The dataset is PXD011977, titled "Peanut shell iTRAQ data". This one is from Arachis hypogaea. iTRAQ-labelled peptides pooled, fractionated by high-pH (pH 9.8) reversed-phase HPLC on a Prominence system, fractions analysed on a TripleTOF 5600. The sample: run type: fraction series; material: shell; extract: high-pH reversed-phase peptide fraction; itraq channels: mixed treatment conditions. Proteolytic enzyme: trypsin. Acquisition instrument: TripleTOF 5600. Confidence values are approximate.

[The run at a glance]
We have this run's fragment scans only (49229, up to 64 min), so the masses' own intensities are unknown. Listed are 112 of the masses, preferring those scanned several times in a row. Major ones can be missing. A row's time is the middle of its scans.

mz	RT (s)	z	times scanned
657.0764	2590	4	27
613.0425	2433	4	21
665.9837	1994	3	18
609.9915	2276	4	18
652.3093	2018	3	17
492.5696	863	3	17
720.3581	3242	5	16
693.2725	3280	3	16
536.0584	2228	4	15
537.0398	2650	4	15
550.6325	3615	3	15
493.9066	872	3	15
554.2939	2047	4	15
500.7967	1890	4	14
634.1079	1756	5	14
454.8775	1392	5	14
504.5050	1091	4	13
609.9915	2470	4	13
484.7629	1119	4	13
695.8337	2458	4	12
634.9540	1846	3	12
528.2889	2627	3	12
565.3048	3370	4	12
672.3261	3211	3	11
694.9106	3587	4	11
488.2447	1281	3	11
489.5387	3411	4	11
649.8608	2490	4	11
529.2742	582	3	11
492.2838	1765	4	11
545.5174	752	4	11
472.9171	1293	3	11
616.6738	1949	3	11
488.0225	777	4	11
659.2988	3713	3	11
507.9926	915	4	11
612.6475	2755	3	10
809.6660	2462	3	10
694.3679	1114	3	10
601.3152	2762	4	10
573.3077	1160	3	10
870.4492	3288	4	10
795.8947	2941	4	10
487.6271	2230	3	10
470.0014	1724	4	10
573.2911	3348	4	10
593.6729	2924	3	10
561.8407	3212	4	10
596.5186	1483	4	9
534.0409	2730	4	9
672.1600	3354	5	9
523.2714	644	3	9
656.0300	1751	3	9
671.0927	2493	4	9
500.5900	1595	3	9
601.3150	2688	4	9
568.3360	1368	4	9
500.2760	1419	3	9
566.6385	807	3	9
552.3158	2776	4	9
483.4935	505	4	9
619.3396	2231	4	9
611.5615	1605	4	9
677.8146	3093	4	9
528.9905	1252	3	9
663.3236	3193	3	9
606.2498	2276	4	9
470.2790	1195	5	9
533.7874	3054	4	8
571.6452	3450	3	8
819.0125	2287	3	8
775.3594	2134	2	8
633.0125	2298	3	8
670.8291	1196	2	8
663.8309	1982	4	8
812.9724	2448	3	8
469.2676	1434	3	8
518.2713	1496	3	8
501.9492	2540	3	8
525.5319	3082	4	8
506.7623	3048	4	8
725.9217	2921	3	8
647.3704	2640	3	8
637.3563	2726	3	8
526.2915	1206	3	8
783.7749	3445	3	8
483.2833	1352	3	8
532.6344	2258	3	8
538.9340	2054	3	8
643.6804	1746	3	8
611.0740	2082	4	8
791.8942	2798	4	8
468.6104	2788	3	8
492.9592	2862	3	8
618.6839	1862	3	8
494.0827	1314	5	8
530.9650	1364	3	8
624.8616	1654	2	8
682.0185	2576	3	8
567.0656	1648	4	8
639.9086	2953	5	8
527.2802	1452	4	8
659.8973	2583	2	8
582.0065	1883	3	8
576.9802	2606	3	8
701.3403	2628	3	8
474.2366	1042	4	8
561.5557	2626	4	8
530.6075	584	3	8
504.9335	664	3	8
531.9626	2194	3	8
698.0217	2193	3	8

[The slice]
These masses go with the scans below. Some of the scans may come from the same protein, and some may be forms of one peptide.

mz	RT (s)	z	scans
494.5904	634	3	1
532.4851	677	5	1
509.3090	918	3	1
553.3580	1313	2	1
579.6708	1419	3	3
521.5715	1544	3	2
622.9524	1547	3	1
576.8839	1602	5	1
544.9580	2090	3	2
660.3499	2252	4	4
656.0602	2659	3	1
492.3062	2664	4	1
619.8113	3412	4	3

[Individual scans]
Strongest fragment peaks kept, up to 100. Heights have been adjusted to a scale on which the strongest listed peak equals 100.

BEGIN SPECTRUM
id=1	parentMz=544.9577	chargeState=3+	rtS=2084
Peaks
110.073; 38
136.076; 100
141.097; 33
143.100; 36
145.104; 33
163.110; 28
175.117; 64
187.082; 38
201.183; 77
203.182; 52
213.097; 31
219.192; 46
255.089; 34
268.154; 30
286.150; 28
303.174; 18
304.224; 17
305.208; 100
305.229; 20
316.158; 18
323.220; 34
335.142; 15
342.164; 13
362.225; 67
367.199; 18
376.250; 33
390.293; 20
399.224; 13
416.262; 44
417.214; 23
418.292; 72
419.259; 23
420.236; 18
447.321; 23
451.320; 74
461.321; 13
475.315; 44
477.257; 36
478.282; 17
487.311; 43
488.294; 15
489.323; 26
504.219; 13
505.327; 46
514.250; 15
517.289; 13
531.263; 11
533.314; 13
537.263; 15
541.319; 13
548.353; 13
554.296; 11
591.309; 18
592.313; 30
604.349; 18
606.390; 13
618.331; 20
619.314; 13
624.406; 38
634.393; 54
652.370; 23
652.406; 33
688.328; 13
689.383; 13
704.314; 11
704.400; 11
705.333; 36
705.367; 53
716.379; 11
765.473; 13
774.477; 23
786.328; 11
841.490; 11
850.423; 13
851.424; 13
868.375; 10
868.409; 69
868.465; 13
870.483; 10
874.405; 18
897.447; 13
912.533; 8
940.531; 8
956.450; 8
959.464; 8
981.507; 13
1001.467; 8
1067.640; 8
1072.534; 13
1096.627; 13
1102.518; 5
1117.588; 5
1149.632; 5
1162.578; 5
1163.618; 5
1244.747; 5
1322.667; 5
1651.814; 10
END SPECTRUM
What each peak is:
175.117 → y1
303.174 → y2
416.262 → y3
618.331 → y5
705.367 → y6
868.409 → y7
981.507 → y8
418.292 → b1
505.327 → b2
652.406 → b3
765.473 → b4
286.150 → y2-NH3
399.224 → y3-NH3
514.250 → y4-NH3
688.328 → y6-NH3
850.423 → y7-H2O
487.311 → b2-H2O
634.393 → b3-H2O
390.293 → a1
624.406 → a3
136.076 → imm. Y
305.208 → whole tag
851.424 → y7-H2O 13C
Interpretation: [+304.2054]-ISFIYSSDLQR (secure, 99%)

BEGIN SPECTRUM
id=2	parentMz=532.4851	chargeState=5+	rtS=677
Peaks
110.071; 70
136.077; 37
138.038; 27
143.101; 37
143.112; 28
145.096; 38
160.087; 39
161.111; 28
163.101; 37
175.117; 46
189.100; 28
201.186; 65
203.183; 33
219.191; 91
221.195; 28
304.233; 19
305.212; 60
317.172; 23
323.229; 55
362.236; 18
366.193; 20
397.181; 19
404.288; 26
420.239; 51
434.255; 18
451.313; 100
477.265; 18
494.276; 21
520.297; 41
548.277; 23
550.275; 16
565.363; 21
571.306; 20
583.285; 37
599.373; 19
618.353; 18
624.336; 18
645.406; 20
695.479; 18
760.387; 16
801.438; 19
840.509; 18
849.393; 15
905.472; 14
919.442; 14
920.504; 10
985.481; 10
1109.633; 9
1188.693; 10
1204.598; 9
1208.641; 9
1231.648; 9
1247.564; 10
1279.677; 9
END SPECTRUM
What each peak is: -
Interpretation: none found

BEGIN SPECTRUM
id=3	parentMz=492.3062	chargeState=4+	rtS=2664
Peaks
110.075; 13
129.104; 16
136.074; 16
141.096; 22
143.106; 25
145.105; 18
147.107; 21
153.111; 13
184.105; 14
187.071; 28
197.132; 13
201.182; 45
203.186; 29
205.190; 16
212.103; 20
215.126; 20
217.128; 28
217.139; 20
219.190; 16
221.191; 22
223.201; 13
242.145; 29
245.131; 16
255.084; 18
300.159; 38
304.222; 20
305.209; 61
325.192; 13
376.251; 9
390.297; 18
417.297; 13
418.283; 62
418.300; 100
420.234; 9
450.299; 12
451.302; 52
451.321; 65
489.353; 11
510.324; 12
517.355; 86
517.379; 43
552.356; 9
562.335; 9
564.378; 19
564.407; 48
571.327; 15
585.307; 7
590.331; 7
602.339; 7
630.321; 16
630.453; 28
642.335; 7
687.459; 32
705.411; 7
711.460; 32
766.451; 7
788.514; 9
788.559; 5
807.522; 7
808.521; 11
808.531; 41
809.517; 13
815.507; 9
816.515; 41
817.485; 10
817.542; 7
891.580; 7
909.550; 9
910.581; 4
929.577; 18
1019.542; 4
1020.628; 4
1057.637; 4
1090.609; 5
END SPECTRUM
What each peak is:
451.321 → y1
564.407 → y2
711.460 → y3
808.521 → y4
909.550 → y5
418.300 → b1
517.355 → b2
630.453 → b3
687.459 → b4
816.515 → b5
929.577 → b6
1057.637 → b7
891.580 → y5-H2O
1020.628 → y6-NH3
510.324 → y6-H2O(2+)
766.451 → y11-NH3(2+)
390.297 → a1
489.353 → a2
788.514 → a5
305.209 → whole tag
Interpretation: [+304.2054]-IVLGELQTPFIK[+304.2054] (secure, 99%)

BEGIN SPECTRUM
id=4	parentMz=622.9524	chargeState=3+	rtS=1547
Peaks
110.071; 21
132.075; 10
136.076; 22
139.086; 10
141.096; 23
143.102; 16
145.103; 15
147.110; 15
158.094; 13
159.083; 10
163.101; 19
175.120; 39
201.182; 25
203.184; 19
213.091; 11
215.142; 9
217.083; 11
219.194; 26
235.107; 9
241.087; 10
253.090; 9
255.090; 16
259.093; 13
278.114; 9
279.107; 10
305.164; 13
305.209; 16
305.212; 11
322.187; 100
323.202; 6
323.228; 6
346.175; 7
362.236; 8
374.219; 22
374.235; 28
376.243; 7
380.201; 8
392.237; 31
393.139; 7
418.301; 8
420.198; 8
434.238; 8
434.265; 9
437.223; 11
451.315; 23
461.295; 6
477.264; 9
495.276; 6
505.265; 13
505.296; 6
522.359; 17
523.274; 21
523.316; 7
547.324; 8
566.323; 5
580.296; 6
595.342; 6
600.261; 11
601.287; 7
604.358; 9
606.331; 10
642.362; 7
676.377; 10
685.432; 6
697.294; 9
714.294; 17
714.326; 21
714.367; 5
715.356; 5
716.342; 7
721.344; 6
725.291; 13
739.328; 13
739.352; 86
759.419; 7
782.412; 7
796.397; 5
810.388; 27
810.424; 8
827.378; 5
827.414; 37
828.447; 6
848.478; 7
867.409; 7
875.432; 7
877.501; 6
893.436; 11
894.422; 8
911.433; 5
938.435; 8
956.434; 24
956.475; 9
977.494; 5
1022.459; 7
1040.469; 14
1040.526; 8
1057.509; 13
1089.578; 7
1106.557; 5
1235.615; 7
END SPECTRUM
What each peak is:
175.120 → y1
322.187 → y2
437.223 → y3
600.261 → y4
714.326 → y5
827.414 → y6
956.434 → y7
1057.509 → y8
392.237 → b1
523.274 → b2
739.352 → b4
810.388 → b5
911.433 → b6
1040.469 → b7
158.094 → y1-NH3
305.164 → y2-NH3
420.198 → y3-NH3
697.294 → y5-NH3
938.435 → y7-H2O
505.265 → b2-H2O
606.331 → b3-H2O
721.344 → b4-H2O
893.436 → b6-H2O
1022.459 → b7-H2O
495.276 → a2
217.083 → internal TD
278.114 → internal NY
393.139 → internal NYD
136.076 → imm. Y
305.209 → whole tag
Interpretation: [+304.2054]-SMTDATELNYDFR (secure, 99%)

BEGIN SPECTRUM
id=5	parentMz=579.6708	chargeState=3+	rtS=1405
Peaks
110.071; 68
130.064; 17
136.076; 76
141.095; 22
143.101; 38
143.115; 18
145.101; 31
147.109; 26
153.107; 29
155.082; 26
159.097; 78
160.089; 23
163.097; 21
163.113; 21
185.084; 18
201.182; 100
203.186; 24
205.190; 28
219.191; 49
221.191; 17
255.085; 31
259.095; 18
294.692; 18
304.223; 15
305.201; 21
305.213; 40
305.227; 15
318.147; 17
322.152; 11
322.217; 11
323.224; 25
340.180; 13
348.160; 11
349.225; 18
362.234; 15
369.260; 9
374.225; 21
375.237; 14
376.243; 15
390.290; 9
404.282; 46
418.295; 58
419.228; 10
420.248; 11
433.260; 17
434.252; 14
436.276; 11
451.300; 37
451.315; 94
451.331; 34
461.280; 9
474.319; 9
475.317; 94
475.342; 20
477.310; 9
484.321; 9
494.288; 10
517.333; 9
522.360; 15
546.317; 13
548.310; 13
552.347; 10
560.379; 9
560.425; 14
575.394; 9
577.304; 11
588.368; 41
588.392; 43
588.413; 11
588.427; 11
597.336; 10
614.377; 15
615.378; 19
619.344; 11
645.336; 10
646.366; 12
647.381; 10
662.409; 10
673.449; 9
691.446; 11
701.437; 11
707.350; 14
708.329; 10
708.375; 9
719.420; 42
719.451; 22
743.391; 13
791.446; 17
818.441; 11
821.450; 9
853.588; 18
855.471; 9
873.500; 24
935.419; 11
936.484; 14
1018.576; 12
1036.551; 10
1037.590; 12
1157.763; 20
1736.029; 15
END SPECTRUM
What each peak is:
451.315 → y1
588.368 → y2
294.692 → y2(2+)
701.437 → y3
461.280 → y5(2+)
1018.576 → y6
418.295 → b1
475.317 → b2
588.392 → b3
719.451 → b4
873.500 → b6
1036.551 → b7
855.471 → b6-H2O
390.290 → a1
560.425 → a3
691.446 → a4
110.071 → imm. H
136.076 → imm. Y
305.213 → whole tag
Interpretation: [+304.2054]-IGIMPGYIHK[+304.2054] (probable, 90%)

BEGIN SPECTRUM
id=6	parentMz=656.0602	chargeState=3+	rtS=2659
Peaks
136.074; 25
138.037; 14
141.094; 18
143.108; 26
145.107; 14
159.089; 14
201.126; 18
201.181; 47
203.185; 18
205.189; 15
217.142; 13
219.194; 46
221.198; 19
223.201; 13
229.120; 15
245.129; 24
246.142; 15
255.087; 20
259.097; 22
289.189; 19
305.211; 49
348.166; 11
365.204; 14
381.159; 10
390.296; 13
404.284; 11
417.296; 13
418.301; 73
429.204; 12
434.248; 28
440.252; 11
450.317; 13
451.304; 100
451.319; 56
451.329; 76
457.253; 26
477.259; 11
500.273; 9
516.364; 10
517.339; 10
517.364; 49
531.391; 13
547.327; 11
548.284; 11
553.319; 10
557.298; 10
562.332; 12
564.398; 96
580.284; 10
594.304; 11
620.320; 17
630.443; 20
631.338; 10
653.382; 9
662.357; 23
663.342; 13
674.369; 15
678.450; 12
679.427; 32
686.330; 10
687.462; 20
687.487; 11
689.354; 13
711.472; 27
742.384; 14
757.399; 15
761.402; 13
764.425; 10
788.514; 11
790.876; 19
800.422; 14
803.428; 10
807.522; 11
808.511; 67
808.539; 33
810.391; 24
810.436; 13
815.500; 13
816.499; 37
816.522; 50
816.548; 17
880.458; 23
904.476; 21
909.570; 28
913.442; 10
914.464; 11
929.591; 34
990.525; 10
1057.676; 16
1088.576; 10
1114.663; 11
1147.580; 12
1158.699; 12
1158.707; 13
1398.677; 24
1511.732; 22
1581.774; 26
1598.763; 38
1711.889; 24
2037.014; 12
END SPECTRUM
Same neutral mass as scan 3, in a different charge state and at about the same time. Recurring here: scan 3's b4, b5, b6, y1, y2, y3, y4 and y5.
What each peak is:
451.319 → y1
564.398 → y2
711.472 → y3
808.511 → y4
909.570 → y5
418.301 → b1
517.364 → b2
630.443 → b3
687.462 → b4
816.522 → b5
929.591 → b6
1057.676 → b7
1158.707 → b8
390.296 → a1
788.514 → a5
440.252 → internal LQTP
305.211 → whole tag
Interpretation: [+304.2054]-IVLGELQTPFIK[+304.2054] (secure, 99%)

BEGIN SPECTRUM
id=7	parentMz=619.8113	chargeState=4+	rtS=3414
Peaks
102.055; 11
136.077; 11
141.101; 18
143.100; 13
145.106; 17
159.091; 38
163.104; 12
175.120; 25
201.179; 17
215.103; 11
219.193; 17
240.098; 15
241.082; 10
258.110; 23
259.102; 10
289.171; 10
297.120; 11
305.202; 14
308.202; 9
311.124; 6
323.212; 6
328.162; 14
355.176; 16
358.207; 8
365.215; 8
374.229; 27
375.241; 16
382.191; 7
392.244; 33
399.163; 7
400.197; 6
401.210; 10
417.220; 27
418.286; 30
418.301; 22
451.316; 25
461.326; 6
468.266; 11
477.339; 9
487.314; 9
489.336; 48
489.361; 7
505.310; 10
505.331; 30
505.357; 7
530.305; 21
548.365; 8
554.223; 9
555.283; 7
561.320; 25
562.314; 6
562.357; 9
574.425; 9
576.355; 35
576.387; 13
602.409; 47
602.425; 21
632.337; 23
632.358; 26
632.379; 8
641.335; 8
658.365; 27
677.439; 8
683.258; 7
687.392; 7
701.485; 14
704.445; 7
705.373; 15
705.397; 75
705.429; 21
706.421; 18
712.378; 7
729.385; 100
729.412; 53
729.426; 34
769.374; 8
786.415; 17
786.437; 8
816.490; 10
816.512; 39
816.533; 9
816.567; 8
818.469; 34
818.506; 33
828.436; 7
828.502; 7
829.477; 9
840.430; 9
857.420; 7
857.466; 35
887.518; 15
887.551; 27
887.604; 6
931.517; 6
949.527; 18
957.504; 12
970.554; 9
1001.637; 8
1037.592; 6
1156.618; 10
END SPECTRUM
What each peak is:
175.120 → y1
375.241 → y3
561.320 → y4
632.358 → y5
729.412 → y6
365.215 → y6(2+)
828.502 → y7
957.504 → y8
392.244 → b1
505.331 → b2
576.355 → b3
705.397 → b4
818.506 → b5
949.527 → b6
358.207 → y3-NH3
712.378 → y6-NH3
487.314 → b2-H2O
687.392 → b4-H2O
931.517 → b6-H2O
477.339 → a2
548.365 → a3
355.176 → internal PAW
468.266 → internal PAWL
102.055 → imm. E
159.091 → imm. W
Interpretation: [+304.2054]-SLAELMQEANQEVPAWLSR (secure, 99%)

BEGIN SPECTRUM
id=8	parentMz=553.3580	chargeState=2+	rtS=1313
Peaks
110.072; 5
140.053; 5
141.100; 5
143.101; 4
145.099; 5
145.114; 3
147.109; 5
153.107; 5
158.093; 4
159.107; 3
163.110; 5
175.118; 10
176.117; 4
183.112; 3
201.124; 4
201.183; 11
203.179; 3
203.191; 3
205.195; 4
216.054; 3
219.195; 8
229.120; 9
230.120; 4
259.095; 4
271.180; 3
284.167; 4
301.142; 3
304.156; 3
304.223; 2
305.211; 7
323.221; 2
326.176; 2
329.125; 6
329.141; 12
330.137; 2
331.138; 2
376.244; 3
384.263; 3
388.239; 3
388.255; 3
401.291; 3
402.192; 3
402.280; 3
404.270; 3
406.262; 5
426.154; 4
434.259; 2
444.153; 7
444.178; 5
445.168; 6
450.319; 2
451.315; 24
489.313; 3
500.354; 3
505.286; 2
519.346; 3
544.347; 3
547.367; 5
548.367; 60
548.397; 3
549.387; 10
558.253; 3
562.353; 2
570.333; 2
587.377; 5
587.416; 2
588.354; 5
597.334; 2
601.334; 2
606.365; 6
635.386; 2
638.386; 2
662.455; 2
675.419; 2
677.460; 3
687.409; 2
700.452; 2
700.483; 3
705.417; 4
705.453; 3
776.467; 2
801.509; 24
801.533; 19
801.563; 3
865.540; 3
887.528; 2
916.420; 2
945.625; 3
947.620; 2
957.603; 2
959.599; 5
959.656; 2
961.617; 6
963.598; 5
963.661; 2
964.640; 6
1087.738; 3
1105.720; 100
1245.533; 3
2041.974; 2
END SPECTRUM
What each peak is:
175.118 → y1
401.291 → y3
500.354 → y4
587.377 → y5
700.483 → y6
406.262 → b1
519.346 → b2
606.365 → b3
705.453 → b4
158.093 → y1-NH3
271.180 → y2-NH3
384.263 → y3-NH3
588.354 → b3-H2O
687.409 → b4-H2O
677.460 → a4
544.347 → p-H2O(2+)
1105.720 → p
305.211 → whole tag
Interpretation: [+304.2054]-TISVILR (outside chance, 30%) or [+304.2054]-TISVLLR (outside chance, 30%) or [+304.2054]-TLSVLLR (outside chance, 30%)

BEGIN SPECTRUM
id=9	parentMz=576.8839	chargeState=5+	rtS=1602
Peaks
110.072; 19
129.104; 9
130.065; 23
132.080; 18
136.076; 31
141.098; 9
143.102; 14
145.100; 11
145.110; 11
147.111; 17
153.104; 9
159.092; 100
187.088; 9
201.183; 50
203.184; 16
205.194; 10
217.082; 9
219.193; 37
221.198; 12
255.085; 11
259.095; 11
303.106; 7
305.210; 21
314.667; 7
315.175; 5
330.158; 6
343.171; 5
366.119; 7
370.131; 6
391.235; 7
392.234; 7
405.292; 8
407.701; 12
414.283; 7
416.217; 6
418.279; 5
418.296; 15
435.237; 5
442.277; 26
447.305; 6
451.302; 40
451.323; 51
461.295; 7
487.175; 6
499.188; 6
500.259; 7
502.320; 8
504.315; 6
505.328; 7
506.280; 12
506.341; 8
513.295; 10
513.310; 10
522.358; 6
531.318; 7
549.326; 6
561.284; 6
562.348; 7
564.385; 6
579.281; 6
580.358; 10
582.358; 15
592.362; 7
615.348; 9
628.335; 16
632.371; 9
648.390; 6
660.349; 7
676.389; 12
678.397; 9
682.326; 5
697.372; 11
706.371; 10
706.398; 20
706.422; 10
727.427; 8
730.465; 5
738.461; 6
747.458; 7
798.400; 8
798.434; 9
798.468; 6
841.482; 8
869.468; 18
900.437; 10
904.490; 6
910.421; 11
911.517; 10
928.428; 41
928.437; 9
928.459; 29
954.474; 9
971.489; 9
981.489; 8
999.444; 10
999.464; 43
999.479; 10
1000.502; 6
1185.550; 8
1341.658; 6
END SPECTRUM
What each peak is:
451.323 → y1
582.358 → y2
697.372 → y3
798.434 → y4
911.517 → y5
442.277 → b1
513.310 → b2
628.335 → b3
314.667 → b3(2+)
343.171 → b4(2+)
407.701 → b5(2+)
928.437 → b6
999.479 → b7
500.259 → b7(2+)
1185.550 → b8
1341.658 → b10
910.421 → b6-H2O
981.489 → b7-H2O
414.283 → a1
900.437 → a6
971.489 → a7
110.072 → imm. H
159.092 → imm. W
305.210 → whole tag
Interpretation: [+304.2054]-HAN[+0.9840]GENAWVGIDGNTGAITDMK[+304.2054] (secure, 98%)

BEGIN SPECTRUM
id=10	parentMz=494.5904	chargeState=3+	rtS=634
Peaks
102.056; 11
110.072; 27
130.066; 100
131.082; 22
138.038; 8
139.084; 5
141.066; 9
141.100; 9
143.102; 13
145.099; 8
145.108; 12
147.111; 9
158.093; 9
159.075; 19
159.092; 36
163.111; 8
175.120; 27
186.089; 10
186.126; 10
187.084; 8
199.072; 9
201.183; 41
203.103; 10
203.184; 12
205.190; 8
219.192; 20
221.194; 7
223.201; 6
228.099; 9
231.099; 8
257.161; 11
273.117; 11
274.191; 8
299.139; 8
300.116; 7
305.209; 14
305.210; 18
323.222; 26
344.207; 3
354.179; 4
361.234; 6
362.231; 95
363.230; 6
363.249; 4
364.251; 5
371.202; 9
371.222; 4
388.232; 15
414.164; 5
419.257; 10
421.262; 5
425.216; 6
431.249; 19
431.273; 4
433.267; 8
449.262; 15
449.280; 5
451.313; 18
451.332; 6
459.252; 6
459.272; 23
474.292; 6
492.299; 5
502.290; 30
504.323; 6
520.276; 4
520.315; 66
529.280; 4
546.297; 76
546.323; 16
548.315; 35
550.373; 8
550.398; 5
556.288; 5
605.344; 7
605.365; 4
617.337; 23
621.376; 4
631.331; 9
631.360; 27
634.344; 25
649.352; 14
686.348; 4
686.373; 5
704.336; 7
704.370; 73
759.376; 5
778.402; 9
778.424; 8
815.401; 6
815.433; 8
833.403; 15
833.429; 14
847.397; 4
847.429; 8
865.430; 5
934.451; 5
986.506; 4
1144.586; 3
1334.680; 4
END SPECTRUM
What each peak is:
175.120 → y1
274.191 → y2
388.232 → y3
459.272 → y4
546.297 → y5
617.337 → y6
704.370 → y7
833.403 → y8
934.451 → y9
362.231 → b1
548.315 → b2
649.352 → b3
778.402 → b4
865.430 → b5
158.093 → y1-NH3
257.161 → y2-NH3
371.202 → y3-NH3
529.280 → y5-NH3
686.348 → y7-H2O
815.401 → y8-H2O
631.360 → b3-H2O
847.429 → b5-H2O
520.315 → a2
621.376 → a3
131.082 → internal SA-CO
141.066 → internal SA-H2O
159.075 → internal SA
186.089 → internal AN
203.103 → internal TE-CO
231.099 → internal TE
273.117 → internal SAN
102.056 → imm. E
159.092 → imm. W
305.210 → whole tag
363.230 → b1 13C
Interpretation: [+304.2054]-GWTESASANVR (secure, 99%)

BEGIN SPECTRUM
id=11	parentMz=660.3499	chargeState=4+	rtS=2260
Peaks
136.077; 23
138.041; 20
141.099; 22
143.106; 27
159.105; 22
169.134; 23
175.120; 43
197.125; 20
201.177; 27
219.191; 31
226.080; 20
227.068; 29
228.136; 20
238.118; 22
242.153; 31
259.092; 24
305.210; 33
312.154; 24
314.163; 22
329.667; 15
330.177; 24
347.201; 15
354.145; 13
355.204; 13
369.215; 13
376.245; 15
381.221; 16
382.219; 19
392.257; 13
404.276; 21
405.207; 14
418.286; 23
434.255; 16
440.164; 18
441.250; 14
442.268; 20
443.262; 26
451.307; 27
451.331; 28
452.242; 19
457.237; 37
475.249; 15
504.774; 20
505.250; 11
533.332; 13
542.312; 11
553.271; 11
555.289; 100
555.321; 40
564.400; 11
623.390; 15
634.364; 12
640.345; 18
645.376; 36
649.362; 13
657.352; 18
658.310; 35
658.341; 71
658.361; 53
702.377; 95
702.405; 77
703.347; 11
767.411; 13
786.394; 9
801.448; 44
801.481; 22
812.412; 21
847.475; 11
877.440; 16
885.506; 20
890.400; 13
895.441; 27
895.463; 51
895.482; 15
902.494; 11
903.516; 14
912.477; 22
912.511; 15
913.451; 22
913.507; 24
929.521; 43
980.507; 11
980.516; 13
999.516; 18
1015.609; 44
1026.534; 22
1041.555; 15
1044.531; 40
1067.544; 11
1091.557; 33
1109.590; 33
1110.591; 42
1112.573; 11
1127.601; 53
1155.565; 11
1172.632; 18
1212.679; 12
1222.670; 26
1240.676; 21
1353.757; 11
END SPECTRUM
What each peak is:
175.120 → y1
347.201 → y3
475.249 → y4
645.376 → y6
702.377 → y7
801.448 → y8
929.521 → y9
1044.531 → y10
1172.632 → y11
442.268 → b1
658.341 → b3
329.667 → b3(2+)
812.412 → b5
913.451 → b6
457.237 → b6(2+)
1026.534 → b7
1127.601 → b8
1240.676 → b9
1353.757 → b10
330.177 → y3-NH3
912.477 → y9-NH3
1155.565 → y11-NH3
634.364 → y12-H2O(2+)
640.345 → b3-H2O
895.463 → b6-H2O
504.774 → b7-H2O(2+)
1109.590 → b8-H2O
555.289 → b8-H2O(2+)
1222.670 → b9-H2O
1212.679 → a9
228.136 → internal GGL
369.215 → internal PGTI
305.210 → whole tag
1110.591 → b8-H2O 13C
Interpretation: [+304.2054]-HTDPGTITLLLQDQVGGLQATR (secure, 99%)

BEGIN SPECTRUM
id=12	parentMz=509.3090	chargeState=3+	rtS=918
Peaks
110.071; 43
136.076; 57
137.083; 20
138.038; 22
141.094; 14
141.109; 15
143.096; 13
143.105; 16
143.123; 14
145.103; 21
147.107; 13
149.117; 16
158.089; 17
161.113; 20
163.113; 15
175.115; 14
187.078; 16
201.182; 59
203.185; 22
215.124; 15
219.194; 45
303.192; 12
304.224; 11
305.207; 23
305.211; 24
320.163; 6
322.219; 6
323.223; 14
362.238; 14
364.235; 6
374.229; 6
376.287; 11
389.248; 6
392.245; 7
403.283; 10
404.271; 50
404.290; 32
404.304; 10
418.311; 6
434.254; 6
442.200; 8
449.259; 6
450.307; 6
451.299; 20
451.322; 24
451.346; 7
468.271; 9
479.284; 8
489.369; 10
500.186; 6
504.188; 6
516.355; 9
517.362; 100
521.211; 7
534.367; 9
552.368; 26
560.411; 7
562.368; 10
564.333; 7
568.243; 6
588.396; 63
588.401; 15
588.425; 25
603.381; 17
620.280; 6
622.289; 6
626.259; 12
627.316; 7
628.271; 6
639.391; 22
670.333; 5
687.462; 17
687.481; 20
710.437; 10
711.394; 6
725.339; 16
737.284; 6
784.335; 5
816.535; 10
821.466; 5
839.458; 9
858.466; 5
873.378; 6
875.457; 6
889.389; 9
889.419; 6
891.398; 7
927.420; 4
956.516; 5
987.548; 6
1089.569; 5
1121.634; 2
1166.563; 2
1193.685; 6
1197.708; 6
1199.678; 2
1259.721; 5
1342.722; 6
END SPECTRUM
What each peak is:
451.322 → y1
552.368 → y2
639.391 → y3
710.437 → y4
839.458 → y5
404.290 → b1
517.362 → b2
588.401 → b3
687.462 → b4
816.535 → b5
534.367 → y2-H2O
821.466 → y5-H2O
376.287 → a1
489.369 → a2
560.411 → a3
305.211 → whole tag
Interpretation: [+304.2054]-VIAVEASTK[+304.2054] (secure, 99%)

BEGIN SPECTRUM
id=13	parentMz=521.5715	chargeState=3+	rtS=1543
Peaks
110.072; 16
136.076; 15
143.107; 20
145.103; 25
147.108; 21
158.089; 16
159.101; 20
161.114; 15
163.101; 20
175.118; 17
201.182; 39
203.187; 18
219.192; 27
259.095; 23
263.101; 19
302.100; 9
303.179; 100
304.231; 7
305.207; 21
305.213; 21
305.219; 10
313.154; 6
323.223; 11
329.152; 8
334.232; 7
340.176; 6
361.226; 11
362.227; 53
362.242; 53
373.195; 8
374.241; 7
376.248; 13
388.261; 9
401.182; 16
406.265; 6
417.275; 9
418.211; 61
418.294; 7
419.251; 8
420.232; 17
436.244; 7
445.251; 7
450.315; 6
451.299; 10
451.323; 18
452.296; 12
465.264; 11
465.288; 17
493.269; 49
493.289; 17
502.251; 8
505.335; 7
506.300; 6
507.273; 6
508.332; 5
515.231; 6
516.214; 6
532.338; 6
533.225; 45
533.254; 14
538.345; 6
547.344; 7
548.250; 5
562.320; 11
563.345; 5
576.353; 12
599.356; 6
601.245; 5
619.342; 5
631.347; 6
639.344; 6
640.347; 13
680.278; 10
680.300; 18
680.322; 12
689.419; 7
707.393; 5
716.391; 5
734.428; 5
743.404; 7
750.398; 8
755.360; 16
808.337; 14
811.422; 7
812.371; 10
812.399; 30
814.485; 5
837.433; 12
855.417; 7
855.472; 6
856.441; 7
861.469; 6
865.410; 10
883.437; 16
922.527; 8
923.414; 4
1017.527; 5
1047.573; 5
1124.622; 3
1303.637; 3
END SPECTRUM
What each peak is:
175.118 → y1
303.179 → y3
418.211 → y4
533.225 → y5
680.300 → y6
808.337 → y8
923.414 → y9
601.245 → y11(2+)
362.227 → b1
493.269 → b2
640.347 → b3
755.360 → b4
812.399 → b5
883.437 → b6
158.089 → y1-NH3
401.182 → y4-NH3
515.231 → y5-H2O
516.214 → y5-NH3
865.410 → b6-H2O
334.232 → a1
465.288 → a2
302.100 → internal DN[+0.9840]A
305.213 → whole tag
Interpretation: [+304.2054]-GMFDGAFDN[+0.9840]AGR (secure, 98%)

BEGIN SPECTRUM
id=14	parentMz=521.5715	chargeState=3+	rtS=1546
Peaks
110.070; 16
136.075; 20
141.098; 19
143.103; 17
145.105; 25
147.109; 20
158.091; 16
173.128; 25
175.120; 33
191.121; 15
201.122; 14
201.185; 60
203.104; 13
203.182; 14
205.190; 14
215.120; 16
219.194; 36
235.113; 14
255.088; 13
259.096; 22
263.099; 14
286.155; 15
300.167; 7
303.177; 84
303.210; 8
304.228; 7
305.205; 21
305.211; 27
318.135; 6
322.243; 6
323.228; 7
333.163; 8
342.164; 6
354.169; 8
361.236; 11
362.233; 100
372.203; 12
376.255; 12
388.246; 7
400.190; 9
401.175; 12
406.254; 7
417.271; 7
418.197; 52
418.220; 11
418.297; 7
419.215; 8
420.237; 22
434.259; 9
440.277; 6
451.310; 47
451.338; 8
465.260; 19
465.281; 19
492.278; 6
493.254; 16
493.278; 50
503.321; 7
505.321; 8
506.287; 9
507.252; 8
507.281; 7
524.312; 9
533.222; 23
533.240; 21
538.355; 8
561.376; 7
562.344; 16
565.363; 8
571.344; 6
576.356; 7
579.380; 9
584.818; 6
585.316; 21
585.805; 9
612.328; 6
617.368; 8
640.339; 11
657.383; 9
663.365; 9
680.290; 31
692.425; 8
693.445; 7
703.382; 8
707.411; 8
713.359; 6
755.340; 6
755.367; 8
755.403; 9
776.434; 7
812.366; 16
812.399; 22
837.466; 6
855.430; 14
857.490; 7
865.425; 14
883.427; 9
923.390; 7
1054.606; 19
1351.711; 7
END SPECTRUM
The same precursor as scan 13 and at about the same time. Recurring here: that scan's b2, b3, b4, b5, b6, y1, y3 and y6.
What each peak is:
175.120 → y1
303.177 → y3
418.197 → y4
533.240 → y5
680.290 → y6
923.390 → y9
362.233 → b1
493.278 → b2
640.339 → b3
755.367 → b4
812.399 → b5
883.427 → b6
158.091 → y1-NH3
215.120 → y2-NH3
286.155 → y3-NH3
400.190 → y4-H2O
401.175 → y4-NH3
865.425 → b6-H2O
465.281 → a2
612.328 → a3
855.430 → a6
305.211 → whole tag
Interpretation: [+304.2054]-GMFDGAFDN[+0.9840]AGR (secure, 99%)

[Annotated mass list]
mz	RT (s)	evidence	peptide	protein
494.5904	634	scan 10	[+304.2054]-GWTESASANVR	a variant or close relative of Coatomer subunit alpha (A0A445BGN3)
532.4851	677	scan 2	not assigned	-
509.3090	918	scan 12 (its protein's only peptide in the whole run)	[+304.2054]-VIAVEASTK[+304.2054]	Methyltransferase domain-containing protein (A0A445B1B6) (rests on one peptide)
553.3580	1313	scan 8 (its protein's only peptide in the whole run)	[+304.2054]-TISVILR (I or L uncertain)	Acyl-activating enzyme 5, peroxisomal (A0A445C6T5) (rests on one peptide)
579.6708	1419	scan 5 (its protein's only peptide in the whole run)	[+304.2054]-IGIMPGYIHK[+304.2054]	Succinate--CoA ligase [ADP-forming] subunit alpha, mitochondrial (A0A444YYS4) (rests on one peptide)
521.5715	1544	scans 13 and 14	[+304.2054]-GMFDGAFDN[+0.9840]AGR	Coatomer subunit alpha (A0A445BGN3)
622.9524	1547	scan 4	[+304.2054]-SMTDATELNYDFR	Coatomer subunit alpha (A0A445BGN3)
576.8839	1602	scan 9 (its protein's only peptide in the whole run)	[+304.2054]-HAN[+0.9840]GENAWVGIDGNTGAITDMK[+304.2054]	T-complex protein 1 subunit gamma (A0A444XPS3) (rests on one peptide)
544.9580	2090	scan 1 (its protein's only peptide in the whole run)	[+304.2054]-ISFIYSSDLQR	Phosphoglycerate mutase-like protein (A0A445EXK5) (rests on one peptide)
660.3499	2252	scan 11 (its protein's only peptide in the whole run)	[+304.2054]-HTDPGTITLLLQDQVGGLQATR	Naringenin,2-oxoglutarate 3-dioxygenase (A0A445EUG6) (rests on one peptide)
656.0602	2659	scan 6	[+304.2054]-IVLGELQTPFIK[+304.2054]	Coatomer subunit alpha (A0A445BGN3)
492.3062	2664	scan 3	[+304.2054]-IVLGELQTPFIK[+304.2054]	Coatomer subunit alpha (A0A445BGN3)
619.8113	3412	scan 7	[+304.2054]-SLAELMQEANQEVPAWLSR	RNA helicase (A0A445DKD8)

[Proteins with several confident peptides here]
- Scans 3, 4, 6, 10, 13 and 14: 4 peptides of Coatomer subunit alpha (Ahy_A09g042704, A0A445BGN3) or of its close relatives.